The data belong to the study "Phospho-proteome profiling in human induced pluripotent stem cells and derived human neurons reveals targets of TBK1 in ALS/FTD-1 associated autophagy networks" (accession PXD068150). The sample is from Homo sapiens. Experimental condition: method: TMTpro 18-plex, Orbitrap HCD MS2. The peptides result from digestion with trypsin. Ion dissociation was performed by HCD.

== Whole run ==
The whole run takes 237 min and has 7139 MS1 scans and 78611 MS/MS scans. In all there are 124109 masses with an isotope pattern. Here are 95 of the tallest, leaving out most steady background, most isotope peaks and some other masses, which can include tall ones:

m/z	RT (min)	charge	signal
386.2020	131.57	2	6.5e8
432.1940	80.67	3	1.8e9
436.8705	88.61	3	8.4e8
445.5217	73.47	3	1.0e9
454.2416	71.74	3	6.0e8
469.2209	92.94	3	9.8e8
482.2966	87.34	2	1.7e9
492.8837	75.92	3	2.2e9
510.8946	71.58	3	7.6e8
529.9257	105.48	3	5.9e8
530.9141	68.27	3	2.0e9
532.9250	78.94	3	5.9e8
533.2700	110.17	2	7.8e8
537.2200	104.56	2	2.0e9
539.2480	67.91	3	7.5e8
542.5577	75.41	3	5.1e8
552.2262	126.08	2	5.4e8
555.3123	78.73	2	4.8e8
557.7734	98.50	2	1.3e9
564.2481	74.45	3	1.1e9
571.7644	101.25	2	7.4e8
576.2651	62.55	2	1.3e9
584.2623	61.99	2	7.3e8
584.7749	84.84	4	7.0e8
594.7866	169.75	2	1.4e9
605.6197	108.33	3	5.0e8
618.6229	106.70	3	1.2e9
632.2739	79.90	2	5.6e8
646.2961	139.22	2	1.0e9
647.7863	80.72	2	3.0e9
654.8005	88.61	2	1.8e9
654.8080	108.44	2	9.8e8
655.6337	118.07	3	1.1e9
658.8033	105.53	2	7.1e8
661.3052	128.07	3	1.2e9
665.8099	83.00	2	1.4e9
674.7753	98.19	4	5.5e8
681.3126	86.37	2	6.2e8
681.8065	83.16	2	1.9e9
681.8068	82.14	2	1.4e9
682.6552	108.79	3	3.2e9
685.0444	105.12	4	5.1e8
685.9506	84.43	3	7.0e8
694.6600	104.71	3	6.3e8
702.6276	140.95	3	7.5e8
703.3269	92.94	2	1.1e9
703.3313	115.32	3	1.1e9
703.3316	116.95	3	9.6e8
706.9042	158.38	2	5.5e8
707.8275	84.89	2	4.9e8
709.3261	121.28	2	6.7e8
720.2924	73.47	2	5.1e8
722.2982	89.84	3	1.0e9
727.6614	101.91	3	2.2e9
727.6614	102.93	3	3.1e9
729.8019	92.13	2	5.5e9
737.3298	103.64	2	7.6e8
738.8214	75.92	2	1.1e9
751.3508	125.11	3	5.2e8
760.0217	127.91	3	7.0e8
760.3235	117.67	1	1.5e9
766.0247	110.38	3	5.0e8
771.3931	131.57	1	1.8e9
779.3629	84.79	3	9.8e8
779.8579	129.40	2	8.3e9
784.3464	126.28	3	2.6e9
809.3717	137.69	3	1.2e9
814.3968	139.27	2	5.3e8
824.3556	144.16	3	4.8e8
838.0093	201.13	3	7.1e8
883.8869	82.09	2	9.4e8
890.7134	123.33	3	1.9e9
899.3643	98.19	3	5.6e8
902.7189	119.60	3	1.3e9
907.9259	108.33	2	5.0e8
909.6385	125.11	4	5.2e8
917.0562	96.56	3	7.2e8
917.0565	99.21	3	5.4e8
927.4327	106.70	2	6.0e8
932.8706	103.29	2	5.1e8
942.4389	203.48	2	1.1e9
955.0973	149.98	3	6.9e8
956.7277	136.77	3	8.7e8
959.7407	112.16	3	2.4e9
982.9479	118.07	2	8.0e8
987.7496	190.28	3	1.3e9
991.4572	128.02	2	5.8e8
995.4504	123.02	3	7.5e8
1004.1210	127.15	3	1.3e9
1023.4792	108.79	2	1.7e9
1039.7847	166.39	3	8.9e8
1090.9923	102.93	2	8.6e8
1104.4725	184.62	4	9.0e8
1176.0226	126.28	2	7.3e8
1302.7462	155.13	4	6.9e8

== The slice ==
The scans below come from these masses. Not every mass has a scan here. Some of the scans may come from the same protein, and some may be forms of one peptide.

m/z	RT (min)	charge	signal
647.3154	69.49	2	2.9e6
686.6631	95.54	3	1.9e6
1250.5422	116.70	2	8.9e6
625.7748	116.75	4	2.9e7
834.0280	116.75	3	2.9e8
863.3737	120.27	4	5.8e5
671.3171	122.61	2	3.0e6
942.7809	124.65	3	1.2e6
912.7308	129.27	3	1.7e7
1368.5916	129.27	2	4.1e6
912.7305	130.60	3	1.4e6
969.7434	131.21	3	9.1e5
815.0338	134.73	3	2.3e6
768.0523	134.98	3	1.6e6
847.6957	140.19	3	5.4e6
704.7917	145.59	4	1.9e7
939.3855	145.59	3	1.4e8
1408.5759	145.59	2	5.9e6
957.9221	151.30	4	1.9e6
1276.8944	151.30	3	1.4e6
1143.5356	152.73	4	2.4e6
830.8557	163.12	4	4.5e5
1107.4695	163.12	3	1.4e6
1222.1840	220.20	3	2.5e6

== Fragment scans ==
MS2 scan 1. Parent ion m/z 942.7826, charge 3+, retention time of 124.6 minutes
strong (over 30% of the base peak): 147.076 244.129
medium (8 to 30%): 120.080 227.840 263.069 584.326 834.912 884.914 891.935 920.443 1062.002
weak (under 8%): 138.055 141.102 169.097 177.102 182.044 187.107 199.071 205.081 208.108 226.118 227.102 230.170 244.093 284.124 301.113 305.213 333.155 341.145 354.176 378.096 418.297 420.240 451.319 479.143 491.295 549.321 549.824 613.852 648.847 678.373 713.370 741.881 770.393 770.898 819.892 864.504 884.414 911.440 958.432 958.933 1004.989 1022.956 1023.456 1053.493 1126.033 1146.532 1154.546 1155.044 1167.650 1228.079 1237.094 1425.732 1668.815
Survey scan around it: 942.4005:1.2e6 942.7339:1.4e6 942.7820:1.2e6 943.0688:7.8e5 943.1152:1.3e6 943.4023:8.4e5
Annotated peaks:
120.080 F immonium
141.102 internal PA-CO
147.076 y1
169.097 internal PA
226.118 y2-H2O
227.102 y2-NH3
244.093 internal EN
244.129 y2
284.124 internal PAD
301.113 internal GEN
305.213 cleaved tag
333.155 internal QGF
341.145 internal GPAD
354.176 y3-H2O
420.240 b1
491.295 b3++
584.326 b5++
648.847 b6++
713.370 b7++
741.881 b8++
770.393 b9++
770.898 b9++ iso1
834.912 b10++
891.935 b11++
911.440 b12-H2O++
920.443 b12++
1053.493 b15-NH3++
1062.002 b15++
1126.033 b16++
1154.546 b17++
1155.044 b17++ iso1
1167.650 b5
1228.079 b18++
1425.732 b7
1668.815 b10
Assignment: [TMTpro]-DK[TMTpro]EADEEGGENGPADQGFQPQ - 0.99
From: Midasin (MDN1, Q9NU22)

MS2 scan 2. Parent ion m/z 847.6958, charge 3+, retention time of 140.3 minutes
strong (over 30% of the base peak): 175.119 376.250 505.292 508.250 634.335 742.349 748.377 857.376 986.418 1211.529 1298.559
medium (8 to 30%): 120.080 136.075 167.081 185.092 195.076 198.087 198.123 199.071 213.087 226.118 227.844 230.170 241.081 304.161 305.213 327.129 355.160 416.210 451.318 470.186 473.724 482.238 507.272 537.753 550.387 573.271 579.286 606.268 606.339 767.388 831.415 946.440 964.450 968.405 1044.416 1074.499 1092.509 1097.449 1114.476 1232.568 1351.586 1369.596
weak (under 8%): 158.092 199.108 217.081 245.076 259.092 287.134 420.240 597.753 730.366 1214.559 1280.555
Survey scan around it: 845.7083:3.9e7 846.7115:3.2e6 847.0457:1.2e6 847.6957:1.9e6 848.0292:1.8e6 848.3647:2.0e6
Annotated peaks:
120.080 F immonium
136.075 Y immonium
158.092 y1-NH3
167.081 internal SP-H2O
175.119 y1
185.092 internal SP
217.081 internal ED-CO
226.118 y3++
241.081 internal EE-H2O
245.076 internal ED
259.092 internal EE
287.134 y2-NH3
304.161 y2
305.213 cleaved tag
355.160 internal PQE
376.250 b1
470.186 internal PQED
505.292 b2
508.250 y4
579.286 y5
597.753 y10-NH3++
606.268 y10++
606.339 a3
634.335 b3
730.366 b4-H2O
742.349 y6
748.377 b4
831.415 b5-H3PO4
857.376 y7
946.440 b6-H3PO4
968.405 y8-H2O
986.418 y8
1044.416 b6
1074.499 b7-H3PO4
1097.449 y9-NH3
1114.476 y9
1211.529 y10
1232.568 b9-H3PO4
1280.555 y11-H2O
1298.559 y11
1351.586 y12-H2O
1369.596 y12
Assignment: [TMTpro]-AEENT[Phospho]DQASPQEDYAGFER - 0.99
From: Midasin (MDN1, Q9NU22)

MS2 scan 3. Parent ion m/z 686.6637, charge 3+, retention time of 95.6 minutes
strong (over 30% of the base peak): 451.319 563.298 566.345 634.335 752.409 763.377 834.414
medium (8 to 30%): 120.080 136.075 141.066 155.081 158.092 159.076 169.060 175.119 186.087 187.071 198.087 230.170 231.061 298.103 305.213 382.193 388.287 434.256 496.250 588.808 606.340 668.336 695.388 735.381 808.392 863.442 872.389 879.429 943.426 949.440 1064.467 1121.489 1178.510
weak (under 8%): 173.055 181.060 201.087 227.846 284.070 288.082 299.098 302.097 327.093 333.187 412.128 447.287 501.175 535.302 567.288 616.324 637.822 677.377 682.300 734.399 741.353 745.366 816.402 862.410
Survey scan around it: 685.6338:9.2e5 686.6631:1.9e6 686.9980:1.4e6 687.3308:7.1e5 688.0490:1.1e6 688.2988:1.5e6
Annotated peaks:
158.092 internal GQ-CO
159.076 internal AD-CO
173.055 internal DG
186.087 internal GQ
187.071 internal AD
201.087 internal EA
231.061 internal DD
288.082 internal DDG
302.097 internal ADD
305.213 cleaved tag
434.256 b1
451.319 y1
535.302 a2
563.298 b2
566.345 y2
606.340 a3
616.324 b3-H2O
634.335 b3
677.377 y3-H2O
695.388 y3
734.399 y4-H2O
735.381 y4-NH3
745.366 b4-H2O
752.409 y4
763.377 b4
816.402 b5-H2O
834.414 b5
863.442 y5-NH3
949.440 b6
1064.467 b7
1121.489 b8
1178.510 b9
Assignment: [TMTpro]-EEAEADDGGQGEDK[TMTpro] - 0.99
From: Midasin (MDN1, Q9NU22)

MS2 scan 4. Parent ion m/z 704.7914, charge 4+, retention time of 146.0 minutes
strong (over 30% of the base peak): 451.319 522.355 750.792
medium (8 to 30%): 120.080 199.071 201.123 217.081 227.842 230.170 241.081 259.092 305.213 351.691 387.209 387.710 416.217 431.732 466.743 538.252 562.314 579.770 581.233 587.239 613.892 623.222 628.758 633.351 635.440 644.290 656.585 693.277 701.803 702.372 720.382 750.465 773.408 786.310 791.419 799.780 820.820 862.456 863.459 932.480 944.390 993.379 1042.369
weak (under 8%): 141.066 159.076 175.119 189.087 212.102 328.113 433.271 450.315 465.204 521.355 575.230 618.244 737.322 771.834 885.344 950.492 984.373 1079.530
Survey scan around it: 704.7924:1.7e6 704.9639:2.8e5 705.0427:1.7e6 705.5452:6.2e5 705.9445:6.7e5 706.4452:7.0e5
Annotated peaks:
305.213 cleaved tag
416.217 b5-H3PO4++
451.319 y1
465.204 b5++
522.355 y2
538.252 b7-H3PO4++
587.239 b7++
628.758 b8-H3PO4++
635.440 y3
693.277 b9-H3PO4++
750.465 y4
750.792 b10-H3PO4++
786.310 b11-H3PO4++
799.780 b10++
993.379 y14-NH3++
1042.369 b15-H3PO4++
Assignment: [TMTpro]-GRES[Phospho]DEDT[Phospho]EDAS[Phospho]ETDLAK[TMTpro] - 0.55 / [TMTpro]-GRES[Phospho]DEDT[Phospho]EDASET[Phospho]DLAK[TMTpro] - 0.40
The site of the modification is ambiguous.
From: Sin3 histone deacetylase corepressor complex component SDS3 (SUDS3, Q9H7L9)

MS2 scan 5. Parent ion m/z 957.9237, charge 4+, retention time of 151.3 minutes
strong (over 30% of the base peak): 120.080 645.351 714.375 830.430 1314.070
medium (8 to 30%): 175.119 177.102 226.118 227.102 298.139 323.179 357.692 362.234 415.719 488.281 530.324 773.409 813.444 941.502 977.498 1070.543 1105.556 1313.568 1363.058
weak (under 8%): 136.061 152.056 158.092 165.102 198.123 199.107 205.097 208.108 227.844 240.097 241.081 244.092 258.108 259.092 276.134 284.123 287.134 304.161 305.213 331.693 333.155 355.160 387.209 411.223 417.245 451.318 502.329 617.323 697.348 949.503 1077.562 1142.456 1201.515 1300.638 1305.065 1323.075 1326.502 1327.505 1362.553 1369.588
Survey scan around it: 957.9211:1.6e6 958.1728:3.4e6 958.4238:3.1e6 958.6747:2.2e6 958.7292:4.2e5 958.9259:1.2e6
Annotated peaks:
120.080 F immonium
158.092 y1-NH3
175.119 y1
177.102 internal GF-CO
198.123 internal QP-CO
199.107 internal PE-CO
205.097 internal GF
226.118 internal QP
227.102 internal PE
240.097 internal QE-H2O
241.081 internal EE-H2O
244.092 internal DQ
258.108 internal QE
259.092 internal EE
276.134 internal FQ
284.123 internal PAD
287.134 y2-NH3
298.139 internal PEA
304.161 y2
305.213 cleaved tag
333.155 internal QGF
355.160 internal PQE
357.692 y6++
362.234 b1
411.223 internal PEAL
417.245 y3
488.281 y4
502.329 a3
530.324 b3
617.323 y5
645.351 b4
697.348 y6-NH3
714.375 y6
773.409 b5
813.444 y7
830.430 b6
941.502 y8
949.503 a7
977.498 b7
1070.543 y9
1077.562 a8
1105.556 b8
1300.638 y11
1313.568 y22-H3PO4++
1362.553 y22++
Assignment: [TMTpro]-GPADQGFQPQEEEEREDS[Phospho]DTEEQVPEALER - 0.95 / [TMTpro]-GPADQGFQPQEEEEREDSDT[Phospho]EEQVPEALER - 0.05
The site of the modification is ambiguous.
From: Midasin (MDN1, Q9NU22)

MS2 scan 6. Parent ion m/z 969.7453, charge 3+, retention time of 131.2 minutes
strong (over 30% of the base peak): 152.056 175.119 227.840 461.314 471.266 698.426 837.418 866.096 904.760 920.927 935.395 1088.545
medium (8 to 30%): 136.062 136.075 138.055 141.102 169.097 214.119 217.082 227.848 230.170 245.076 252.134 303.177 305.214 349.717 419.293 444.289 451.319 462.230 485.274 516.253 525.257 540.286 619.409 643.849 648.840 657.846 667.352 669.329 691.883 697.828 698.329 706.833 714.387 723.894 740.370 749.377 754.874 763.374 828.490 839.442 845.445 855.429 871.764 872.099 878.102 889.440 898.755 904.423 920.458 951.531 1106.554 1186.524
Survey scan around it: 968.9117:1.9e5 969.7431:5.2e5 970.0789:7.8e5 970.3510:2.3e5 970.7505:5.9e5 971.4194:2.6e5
Annotated peaks:
175.119 y1
303.177 y2
305.214 cleaved tag
349.717 b4-H3PO4++
461.314 b1
471.266 y4
525.257 b7-H3PO4++
540.286 y5-H3PO4
669.329 y6-H3PO4
698.426 b4-H3PO4
706.833 b10-H3PO4++
740.370 y7-H3PO4
763.374 b11-H3PO4++
837.418 y8-H3PO4
935.395 y8
1186.524 y11-H3PO4
Assignment: [TMTpro]-RPAS[Phospho]PSS[Phospho]PEHLPAT[Phospho]PAES[Phospho]PAQR - 0.70 / [TMTpro]-RPAS[Phospho]PS[Phospho]SPEHLPAT[Phospho]PAES[Phospho]PAQR - 0.25
The site of the modification is ambiguous.
From: Sin3 histone deacetylase corepressor complex component SDS3 (SUDS3, Q9H7L9)

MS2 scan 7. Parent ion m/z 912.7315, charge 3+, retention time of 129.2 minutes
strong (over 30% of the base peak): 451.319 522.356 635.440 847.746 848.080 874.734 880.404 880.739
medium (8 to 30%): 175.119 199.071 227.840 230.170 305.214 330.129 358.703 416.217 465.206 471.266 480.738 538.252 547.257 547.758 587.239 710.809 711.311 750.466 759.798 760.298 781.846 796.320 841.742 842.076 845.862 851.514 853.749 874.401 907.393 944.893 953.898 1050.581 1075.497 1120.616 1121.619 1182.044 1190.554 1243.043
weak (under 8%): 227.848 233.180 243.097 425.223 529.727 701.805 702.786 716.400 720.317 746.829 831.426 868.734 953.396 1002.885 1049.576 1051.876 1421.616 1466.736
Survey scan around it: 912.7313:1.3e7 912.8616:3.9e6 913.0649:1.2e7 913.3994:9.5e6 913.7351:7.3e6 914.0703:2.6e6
Annotated peaks:
305.214 cleaved tag
358.703 b4-H3PO4++
416.217 b5-H3PO4++
451.319 y1
465.206 b5++
480.738 b6-H3PO4++
522.356 y2
529.727 b6++
538.252 b7-H3PO4++
587.239 b7++
635.440 y3
710.809 b10-H3PO4++
711.311 b10-H3PO4++ iso1
716.400 b4-H3PO4
750.466 y4
759.798 b10++
760.298 b10++ iso1
831.426 b5-H3PO4
851.514 y5
953.396 y14-NH3++
1049.576 y7-H3PO4
1075.497 b7-H3PO4
1120.616 y8-H3PO4
Assignment: [TMTpro]-GRES[Phospho]DEDTEDAS[Phospho]ETDLAK[TMTpro] - 0.95
From: Sin3 histone deacetylase corepressor complex component SDS3 (SUDS3, Q9H7L9)

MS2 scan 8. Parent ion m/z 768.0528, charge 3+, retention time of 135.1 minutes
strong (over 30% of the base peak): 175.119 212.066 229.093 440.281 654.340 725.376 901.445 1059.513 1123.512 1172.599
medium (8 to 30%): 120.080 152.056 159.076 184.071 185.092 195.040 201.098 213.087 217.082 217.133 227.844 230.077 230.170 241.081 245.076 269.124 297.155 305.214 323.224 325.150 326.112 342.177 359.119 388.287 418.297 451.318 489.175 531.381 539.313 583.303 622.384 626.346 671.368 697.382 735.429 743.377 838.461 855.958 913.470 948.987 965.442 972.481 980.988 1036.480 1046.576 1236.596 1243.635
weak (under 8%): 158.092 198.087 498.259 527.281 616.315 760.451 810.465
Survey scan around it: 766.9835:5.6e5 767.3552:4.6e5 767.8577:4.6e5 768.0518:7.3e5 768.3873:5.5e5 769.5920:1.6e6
Annotated peaks:
158.092 y1-NH3
175.119 y1
305.214 cleaved tag
743.377 y7-CH4SO
901.445 y9-CH4SO
965.442 y9
972.481 y10-CH4SO
1036.480 y10
1059.513 y11-CH4SO
1123.512 y11
1172.599 y12-CH4SO
1236.596 y12
1243.635 y13-CH4SO
Assignment: [TMTpro]-NNIADYALSAGTTAM[Oxidation]NAQR - 0.90
From: Midasin (MDN1, Q9NU22)

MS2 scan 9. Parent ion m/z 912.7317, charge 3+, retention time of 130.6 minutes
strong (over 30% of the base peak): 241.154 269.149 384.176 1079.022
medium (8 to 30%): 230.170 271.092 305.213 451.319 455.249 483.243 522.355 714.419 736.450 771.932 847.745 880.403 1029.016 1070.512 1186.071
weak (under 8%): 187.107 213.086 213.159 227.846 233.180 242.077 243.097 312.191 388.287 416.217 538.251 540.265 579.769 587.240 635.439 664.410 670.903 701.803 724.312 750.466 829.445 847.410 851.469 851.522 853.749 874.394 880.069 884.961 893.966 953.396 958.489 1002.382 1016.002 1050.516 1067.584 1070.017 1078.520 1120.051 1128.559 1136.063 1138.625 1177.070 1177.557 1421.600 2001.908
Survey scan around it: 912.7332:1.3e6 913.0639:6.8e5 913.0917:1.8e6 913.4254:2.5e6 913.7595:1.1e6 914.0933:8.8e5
The same precursor as scan 7. A modification may sit on another residue here, which would move the fragments between the two sites. Recurring here: scan 7's b7++, y1, y2, y3 and y4.
Annotated peaks:
305.213 cleaved tag
416.217 b5-H3PO4++
451.319 y1
522.355 y2
538.251 b7-H3PO4++
587.240 b7++
635.439 y3
750.466 y4
880.069 prec-H3PO4+++
880.403 prec-H3PO4+++ iso1
953.396 y14-NH3++
1002.382 b15-H3PO4++
1067.584 y7
1138.625 y8
Assignment: [TMTpro]-GRES[Phospho]DEDT[Phospho]EDASETDLAK[TMTpro] - 0.90
From: Sin3 histone deacetylase corepressor complex component SDS3 (SUDS3, Q9H7L9)

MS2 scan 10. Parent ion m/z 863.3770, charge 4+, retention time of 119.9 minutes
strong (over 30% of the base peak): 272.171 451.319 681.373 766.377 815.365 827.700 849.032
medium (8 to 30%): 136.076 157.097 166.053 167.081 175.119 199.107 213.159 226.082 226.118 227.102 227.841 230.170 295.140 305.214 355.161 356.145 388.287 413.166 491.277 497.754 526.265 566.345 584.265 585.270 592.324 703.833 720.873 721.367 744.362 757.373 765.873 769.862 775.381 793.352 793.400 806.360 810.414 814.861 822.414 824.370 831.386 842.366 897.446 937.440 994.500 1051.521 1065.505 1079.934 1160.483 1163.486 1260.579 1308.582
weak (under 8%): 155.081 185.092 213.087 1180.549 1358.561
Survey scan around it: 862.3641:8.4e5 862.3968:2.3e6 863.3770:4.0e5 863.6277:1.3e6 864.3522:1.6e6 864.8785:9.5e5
Annotated peaks:
305.214 cleaved tag
355.161 internal PQE
356.145 internal EPE
413.166 internal PEEG
451.319 y1
491.277 b2
497.754 y6++
526.265 y7++
566.345 y2
592.324 b3
681.373 y3
703.833 y10++
721.367 b4
810.414 y4
822.414 b5
897.446 y5
937.440 b6
994.500 y6
1051.521 y7
1065.505 b7
1308.582 b9
Assignment: [TMTpro]-GETETDQNESQS[Phospho]PQEPEEGPSEDDK[TMTpro] - 0.80 / [TMTpro]-GETETDQNES[Phospho]QSPQEPEEGPSEDDK[TMTpro] - 0.20
The site of the modification is ambiguous.
From: Midasin (MDN1, Q9NU22)

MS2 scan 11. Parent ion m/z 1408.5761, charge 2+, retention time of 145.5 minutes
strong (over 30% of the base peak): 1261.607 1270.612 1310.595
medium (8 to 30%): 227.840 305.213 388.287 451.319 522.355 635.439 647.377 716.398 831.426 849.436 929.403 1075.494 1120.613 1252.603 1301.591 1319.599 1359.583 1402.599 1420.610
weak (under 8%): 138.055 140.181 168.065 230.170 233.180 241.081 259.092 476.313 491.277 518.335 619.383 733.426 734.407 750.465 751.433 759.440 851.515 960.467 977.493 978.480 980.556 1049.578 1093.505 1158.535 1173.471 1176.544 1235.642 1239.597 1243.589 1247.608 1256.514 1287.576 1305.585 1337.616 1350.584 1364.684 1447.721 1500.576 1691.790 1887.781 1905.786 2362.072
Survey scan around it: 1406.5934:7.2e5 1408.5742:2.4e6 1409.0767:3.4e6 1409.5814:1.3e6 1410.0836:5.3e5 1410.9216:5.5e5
Compared with scan 9, the neutral mass is about 79.96 Da heavier. Recurring here: scan 9's y1, y2, y3 and y4.
Annotated peaks:
305.213 cleaved tag
451.319 y1
518.335 b2
522.355 y2
619.383 a3
635.439 y3
647.377 b3
716.398 b4-H3PO4
750.465 y4
831.426 b5-H3PO4
851.515 y5
929.403 b5
960.467 b6-H3PO4
980.556 y6
1049.578 y7-H3PO4
1075.494 b7-H3PO4
1120.613 y8-H3PO4
1173.471 b7
1235.642 y9-H3PO4
1256.514 b8-H3PO4
1359.583 prec-H3PO4++
1364.684 y10-H3PO4
1500.576 b10-H3PO4
Assignment: [TMTpro]-GRES[Phospho]DEDT[Phospho]EDAS[Phospho]ETDLAK[TMTpro] - 0.55
From: Sin3 histone deacetylase corepressor complex component SDS3 (SUDS3, Q9H7L9), if the peptide is right

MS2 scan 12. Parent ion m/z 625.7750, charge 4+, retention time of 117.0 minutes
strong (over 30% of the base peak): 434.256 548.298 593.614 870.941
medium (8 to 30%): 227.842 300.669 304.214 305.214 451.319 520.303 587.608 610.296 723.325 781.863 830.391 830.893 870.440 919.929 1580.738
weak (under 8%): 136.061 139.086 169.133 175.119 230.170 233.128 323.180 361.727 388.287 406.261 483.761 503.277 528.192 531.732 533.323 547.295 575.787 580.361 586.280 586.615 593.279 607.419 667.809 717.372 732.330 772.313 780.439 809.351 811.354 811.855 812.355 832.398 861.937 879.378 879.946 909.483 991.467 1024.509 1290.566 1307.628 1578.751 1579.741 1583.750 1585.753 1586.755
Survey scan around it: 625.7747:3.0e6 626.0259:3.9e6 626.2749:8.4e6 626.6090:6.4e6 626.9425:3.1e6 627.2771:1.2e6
Annotated peaks:
175.119 y1
304.214 y2++
305.214 cleaved tag
361.727 y3++
406.261 a1
434.256 b1
483.761 y5++
520.303 a2
548.298 b2
575.787 y7-H3PO4++
607.419 y2
879.378 y12-H3PO4++
Assignment: [TMTpro]-ENPPVEDS[Phospho]S[Phospho]DEDDK[TMTpro]R - 0.99
From: Dolichyl-diphosphooligosaccharide--protein glycosyltransferase subunit STT3B (STT3B, Q8TCJ2)

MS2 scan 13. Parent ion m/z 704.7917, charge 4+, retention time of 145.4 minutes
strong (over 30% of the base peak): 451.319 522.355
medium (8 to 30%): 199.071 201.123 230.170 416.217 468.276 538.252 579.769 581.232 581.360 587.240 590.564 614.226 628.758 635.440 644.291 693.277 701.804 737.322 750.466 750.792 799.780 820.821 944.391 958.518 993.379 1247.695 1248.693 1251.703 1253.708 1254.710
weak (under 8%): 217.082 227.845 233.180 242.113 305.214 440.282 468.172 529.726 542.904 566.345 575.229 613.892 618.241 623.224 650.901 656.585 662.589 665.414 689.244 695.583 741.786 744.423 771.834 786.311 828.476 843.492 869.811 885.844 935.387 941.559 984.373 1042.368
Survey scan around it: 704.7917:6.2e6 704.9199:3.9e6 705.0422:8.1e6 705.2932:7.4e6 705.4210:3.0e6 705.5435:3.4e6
Against scan 9, the neutral mass is about 79.96 Da heavier. Shared peaks include scan 9's b7++, y1, y2, y3 and y4.
Annotated peaks:
199.071 internal TD-H2O
217.082 internal TD
305.214 cleaved tag
416.217 b5-H3PO4++
451.319 y1
522.355 y2
529.726 b6++
538.252 b7-H3PO4++
587.240 b7++
628.758 b8-H3PO4++
635.440 y3
693.277 b9-H3PO4++
750.466 y4
750.792 b10-H3PO4++
786.311 b11-H3PO4++
799.780 b10++
869.811 b12-H3PO4++
993.379 y14-NH3++
1042.368 b15-H3PO4++
Assignment: [TMTpro]-GRES[Phospho]DEDT[Phospho]EDAS[Phospho]ETDLAK[TMTpro] - 0.85 / [TMTpro]-GRES[Phospho]DEDT[Phospho]EDASET[Phospho]DLAK[TMTpro] - 0.10
The site of the modification is ambiguous.
From: Sin3 histone deacetylase corepressor complex component SDS3 (SUDS3, Q9H7L9)

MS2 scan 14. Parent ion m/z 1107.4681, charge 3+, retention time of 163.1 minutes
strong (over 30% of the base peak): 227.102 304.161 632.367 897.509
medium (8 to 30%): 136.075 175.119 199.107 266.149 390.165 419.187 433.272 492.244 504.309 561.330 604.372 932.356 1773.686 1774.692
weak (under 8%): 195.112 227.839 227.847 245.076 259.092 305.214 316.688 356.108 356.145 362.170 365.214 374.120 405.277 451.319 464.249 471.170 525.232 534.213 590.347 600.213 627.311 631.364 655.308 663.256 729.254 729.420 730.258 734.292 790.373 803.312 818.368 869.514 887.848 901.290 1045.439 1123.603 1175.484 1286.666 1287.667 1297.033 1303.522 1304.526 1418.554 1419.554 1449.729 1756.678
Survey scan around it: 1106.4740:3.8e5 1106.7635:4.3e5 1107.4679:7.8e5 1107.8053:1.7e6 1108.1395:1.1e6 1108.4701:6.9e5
Annotated peaks:
136.075 Y immonium
175.119 y1
195.112 internal PP
199.107 internal PE-CO
227.102 internal PE
245.076 internal ED
259.092 internal EE
266.149 internal APP
304.161 y2
305.214 cleaved tag
356.108 internal EED-H2O
356.145 internal PEE
374.120 internal EED
390.165 internal PEY
405.277 a1
419.187 y3
433.272 b1
471.170 internal PEED
492.244 internal PPAPE
504.309 b2
534.213 y4
561.330 b3
600.213 internal PEEDE
604.372 a4
632.367 b4
655.308 internal PPAPEY
663.256 y5
729.254 internal PEEDEE
729.420 b5
734.292 y6
803.312 y7-H3PO4
869.514 a7
897.509 b7
901.290 y7
932.356 y8-H3PO4
1045.439 y9-H3PO4
1123.603 b9
1286.666 b10
1287.667 b10 iso1
1303.522 y11-H3PO4
1304.526 y11-H3PO4 iso1
1418.554 y12-H3PO4
1419.554 y12-H3PO4 iso1
1449.729 b11
1773.686 y15-H3PO4
1774.692 y15-H3PO4 iso1
Assignment: [TMTpro]-QAGAPPAPEYYPEEDEELES[Phospho]AEDDER - 0.99
From: Sin3 histone deacetylase corepressor complex component SDS3 (SUDS3, Q9H7L9)

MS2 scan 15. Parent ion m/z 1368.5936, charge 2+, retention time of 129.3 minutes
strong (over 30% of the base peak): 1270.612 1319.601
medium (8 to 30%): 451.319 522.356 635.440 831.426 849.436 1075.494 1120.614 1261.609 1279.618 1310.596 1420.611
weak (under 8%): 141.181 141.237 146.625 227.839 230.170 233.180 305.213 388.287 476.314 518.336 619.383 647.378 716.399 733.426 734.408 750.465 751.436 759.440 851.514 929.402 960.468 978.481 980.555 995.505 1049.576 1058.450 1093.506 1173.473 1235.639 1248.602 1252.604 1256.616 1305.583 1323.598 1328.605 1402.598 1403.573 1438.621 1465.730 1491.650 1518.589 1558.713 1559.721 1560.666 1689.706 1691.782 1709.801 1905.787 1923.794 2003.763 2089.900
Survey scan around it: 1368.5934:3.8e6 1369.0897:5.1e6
Same neutral mass as scan 7, in a different charge state and at about the same time. Shared peaks include that scan's y1, y2, y3, y4 and y5.
Annotated peaks:
305.213 cleaved tag
451.319 y1
518.336 b2
522.356 y2
619.383 a3
635.440 y3
647.378 b3
716.399 b4-H3PO4
750.465 y4
831.426 b5-H3PO4
851.514 y5
929.402 b5
960.468 b6-H3PO4
980.555 y6
1049.576 y7-H3PO4
1058.450 b6
1075.494 b7-H3PO4
1120.614 y8-H3PO4
1173.473 b7
1235.639 y9-H3PO4
1305.583 b9-H3PO4
1319.601 prec-H3PO4++
1403.573 b9
1420.611 b10-H3PO4
1465.730 y11-H3PO4
1491.650 b11-H3PO4
1518.589 b10
1709.801 y13-H3PO4
1905.787 y14-NH3
2003.763 b15-H3PO4
Assignment: [TMTpro]-GRES[Phospho]DEDTEDAS[Phospho]ETDLAK[TMTpro] - 0.99
From: Sin3 histone deacetylase corepressor complex component SDS3 (SUDS3, Q9H7L9)

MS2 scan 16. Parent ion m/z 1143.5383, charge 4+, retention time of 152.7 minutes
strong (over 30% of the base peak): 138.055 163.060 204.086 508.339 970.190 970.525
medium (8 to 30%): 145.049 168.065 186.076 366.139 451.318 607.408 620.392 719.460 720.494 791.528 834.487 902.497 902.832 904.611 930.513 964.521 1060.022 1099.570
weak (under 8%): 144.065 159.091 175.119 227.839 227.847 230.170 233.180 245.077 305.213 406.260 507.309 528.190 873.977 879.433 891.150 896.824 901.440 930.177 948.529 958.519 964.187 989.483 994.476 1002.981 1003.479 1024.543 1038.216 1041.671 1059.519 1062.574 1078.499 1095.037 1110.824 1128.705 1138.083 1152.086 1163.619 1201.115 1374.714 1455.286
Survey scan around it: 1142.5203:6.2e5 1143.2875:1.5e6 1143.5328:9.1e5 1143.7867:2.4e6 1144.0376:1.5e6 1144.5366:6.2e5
Annotated peaks: none
Assignment: unknown

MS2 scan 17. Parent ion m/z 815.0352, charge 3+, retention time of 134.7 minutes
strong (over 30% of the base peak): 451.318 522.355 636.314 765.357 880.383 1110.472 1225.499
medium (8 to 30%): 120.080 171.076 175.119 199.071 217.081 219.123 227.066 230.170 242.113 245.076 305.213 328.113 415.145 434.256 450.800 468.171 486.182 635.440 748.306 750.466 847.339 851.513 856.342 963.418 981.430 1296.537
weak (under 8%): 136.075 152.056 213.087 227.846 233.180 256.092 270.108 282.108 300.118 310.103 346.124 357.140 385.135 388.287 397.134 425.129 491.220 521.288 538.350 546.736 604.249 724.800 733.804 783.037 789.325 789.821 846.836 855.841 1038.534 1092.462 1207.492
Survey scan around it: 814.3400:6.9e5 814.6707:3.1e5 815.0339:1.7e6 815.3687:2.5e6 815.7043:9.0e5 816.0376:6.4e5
Against scan 15, the neutral mass is about 293.09 Da lighter. The peaks in common include that scan's y1, y2, y3, y4 and y5. Moved by the same mass: scan 15's b5 to 636.314 (b3 here), b6 to 765.357 (b4 here), b7 to 880.383 (b5 here), b9 to 1110.472 (b7 here), b10 to 1225.499 (b8 here).
Annotated peaks:
199.071 internal DT-H2O
217.081 internal DT
227.066 internal DE-H2O
245.076 internal DE
305.213 cleaved tag
328.113 internal EDT-H2O
346.124 internal EDT
434.256 b1
451.318 y1
521.288 b2
522.355 y2
635.440 y3
636.314 b3
750.466 y4
765.357 b4
851.513 y5
880.383 b5
963.418 b6-H2O
981.430 b6
1092.462 b7-H2O
1110.472 b7
1207.492 b8-H2O
1225.499 b8
1296.537 b9
Assignment: [TMTpro]-ESDEDTEDAS[Phospho]ETDLAK[TMTpro] - 0.98
From: Sin3 histone deacetylase corepressor complex component SDS3 (SUDS3, Q9H7L9)

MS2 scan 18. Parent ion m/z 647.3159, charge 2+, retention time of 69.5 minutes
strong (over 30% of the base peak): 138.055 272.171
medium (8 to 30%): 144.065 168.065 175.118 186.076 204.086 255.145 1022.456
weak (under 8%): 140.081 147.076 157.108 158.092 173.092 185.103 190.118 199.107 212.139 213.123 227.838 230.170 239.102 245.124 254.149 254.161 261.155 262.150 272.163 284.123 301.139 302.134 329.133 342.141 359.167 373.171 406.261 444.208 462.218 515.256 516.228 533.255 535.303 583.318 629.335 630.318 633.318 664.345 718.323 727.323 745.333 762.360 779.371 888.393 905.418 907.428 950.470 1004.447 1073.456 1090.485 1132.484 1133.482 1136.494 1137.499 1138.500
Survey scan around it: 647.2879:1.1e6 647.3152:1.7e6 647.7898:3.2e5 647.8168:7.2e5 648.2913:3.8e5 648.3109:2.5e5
Annotated peaks:
157.108 y1-H2O
158.092 y1-NH3
175.118 y1
254.161 y2-H2O
255.145 y2-NH3
272.171 y2
406.261 b1
515.256 y4
535.303 b2
664.345 b3
779.371 b4
907.428 b5
1004.447 b6-H2O
1022.456 b6
Assignment: [TMTpro]-TEEDQDPR - 0.99
From: Midasin (MDN1, Q9NU22)

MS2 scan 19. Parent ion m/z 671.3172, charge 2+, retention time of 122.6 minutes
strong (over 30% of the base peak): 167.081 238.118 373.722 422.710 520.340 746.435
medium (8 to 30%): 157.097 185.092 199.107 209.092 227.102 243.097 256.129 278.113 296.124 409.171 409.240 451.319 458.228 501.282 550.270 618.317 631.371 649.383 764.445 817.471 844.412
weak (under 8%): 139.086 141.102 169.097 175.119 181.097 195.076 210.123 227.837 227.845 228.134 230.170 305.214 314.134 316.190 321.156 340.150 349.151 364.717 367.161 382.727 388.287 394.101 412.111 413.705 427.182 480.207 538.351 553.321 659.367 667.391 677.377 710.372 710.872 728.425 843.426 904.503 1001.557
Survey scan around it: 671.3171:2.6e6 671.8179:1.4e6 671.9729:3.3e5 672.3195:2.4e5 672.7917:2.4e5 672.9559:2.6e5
Annotated peaks:
141.102 internal AP-CO
157.097 internal PS-CO
167.081 internal PS-H2O
169.097 internal AP
185.092 internal PS
199.107 internal EP-CO
209.092 internal EP-H2O
227.102 internal EP
238.118 internal PSA-H2O
243.097 b2
256.129 internal PSA
296.124 internal EPS-H2O
305.214 cleaved tag
314.134 internal EPS
340.150 b3
373.722 y4-H3PO4++
394.101 internal PES[Phospho]
409.171 b4-H2O
409.240 y5-H3PO4++
413.705 y4-H2O++
422.710 y4++
427.182 b4
451.319 y1
458.228 y5++
480.207 b5-H2O
501.282 y7-H3PO4++
520.340 y2-H3PO4
550.270 y7++
618.317 y2
649.383 y3-H3PO4
746.435 y4-H3PO4
817.471 y5-H3PO4
844.412 y4
904.503 y6-H3PO4
1001.557 y7-H3PO4
Assignment: [Acetyl]-AEPSAPES[Phospho]K[TMTpro] - 0.99
From: Dolichyl-diphosphooligosaccharide--protein glycosyltransferase subunit STT3B (STT3B, Q8TCJ2)

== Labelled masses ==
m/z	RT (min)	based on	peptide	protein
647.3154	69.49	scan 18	[TMTpro]-TEEDQDPR	MDN1
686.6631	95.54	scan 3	[TMTpro]-EEAEADDGGQGEDK[TMTpro]	MDN1
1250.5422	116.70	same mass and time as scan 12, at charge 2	[TMTpro]-ENPPVEDS[Phospho]S[Phospho]DEDDK[TMTpro]R	STT3B
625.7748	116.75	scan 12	[TMTpro]-ENPPVEDS[Phospho]S[Phospho]DEDDK[TMTpro]R	STT3B
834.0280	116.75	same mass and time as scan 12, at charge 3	[TMTpro]-ENPPVEDS[Phospho]S[Phospho]DEDDK[TMTpro]R	STT3B
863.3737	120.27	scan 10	[TMTpro]-GETETDQNESQS[Phospho]PQEPEEGPSEDDK[TMTpro] (site uncertain)	MDN1
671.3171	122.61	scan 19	[Acetyl]-AEPSAPES[Phospho]K[TMTpro]	STT3B
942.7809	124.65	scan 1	[TMTpro]-DK[TMTpro]EADEEGGENGPADQGFQPQ	MDN1
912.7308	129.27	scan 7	[TMTpro]-GRES[Phospho]DEDTEDAS[Phospho]ETDLAK[TMTpro]	SUDS3
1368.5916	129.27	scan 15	[TMTpro]-GRES[Phospho]DEDTEDAS[Phospho]ETDLAK[TMTpro]	SUDS3
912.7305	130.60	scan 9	[TMTpro]-GRES[Phospho]DEDT[Phospho]EDASETDLAK[TMTpro]	SUDS3
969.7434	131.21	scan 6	[TMTpro]-RPAS[Phospho]PSS[Phospho]PEHLPAT[Phospho]PAES[Phospho]PAQR (site uncertain)	SUDS3
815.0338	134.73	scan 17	[TMTpro]-ESDEDTEDAS[Phospho]ETDLAK[TMTpro]	SUDS3
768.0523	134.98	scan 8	[TMTpro]-NNIADYALSAGTTAM[Oxidation]NAQR	MDN1
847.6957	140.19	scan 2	[TMTpro]-AEENT[Phospho]DQASPQEDYAGFER	MDN1
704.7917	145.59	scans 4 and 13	[TMTpro]-GRES[Phospho]DEDT[Phospho]EDAS[Phospho]ETDLAK[TMTpro] (site uncertain)	SUDS3
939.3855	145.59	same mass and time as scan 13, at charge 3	[TMTpro]-GRES[Phospho]DEDT[Phospho]EDAS[Phospho]ETDLAK[TMTpro] (site uncertain)	SUDS3
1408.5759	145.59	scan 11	[TMTpro]-GRES[Phospho]DEDT[Phospho]EDAS[Phospho]ETDLAK[TMTpro] (uncertain)	SUDS3, if the peptide is right
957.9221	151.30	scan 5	[TMTpro]-GPADQGFQPQEEEEREDS[Phospho]DTEEQVPEALER (site uncertain)	MDN1
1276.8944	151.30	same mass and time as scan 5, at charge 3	[TMTpro]-GPADQGFQPQEEEEREDS[Phospho]DTEEQVPEALER (site uncertain)	MDN1
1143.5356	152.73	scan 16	not assigned	-
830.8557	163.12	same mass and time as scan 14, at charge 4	[TMTpro]-QAGAPPAPEYYPEEDEELES[Phospho]AEDDER	SUDS3
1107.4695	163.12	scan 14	[TMTpro]-QAGAPPAPEYYPEEDEELES[Phospho]AEDDER	SUDS3
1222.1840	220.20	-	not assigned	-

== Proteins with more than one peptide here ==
- Scans 1, 2, 3, 5, 8, 10 and 18: 7 peptides of Midasin (MDN1, Q9NU22). These scans cover residues 1720-1738, 4530-4548, 4835-4848, 4926-4950, 4987-5027 and 5234-5241 of its 5596 residues.
- Scans 4, 6, 7, 9, 13, 14, 15 and 17: 4 peptides of Sin3 histone deacetylase corepressor complex component SDS3 (SUDS3, Q9H7L9). These scans cover residues 13-38, 42-59 and 231-252 of its 328 residues. Scan 11 may belong here too.
- Scans 12 and 19: 2 peptides of Dolichyl-diphosphooligosaccharide--protein glycosyltransferase subunit STT3B (STT3B, Q8TCJ2). These scans cover residues 2-10 and 491-505 of its 826 residues.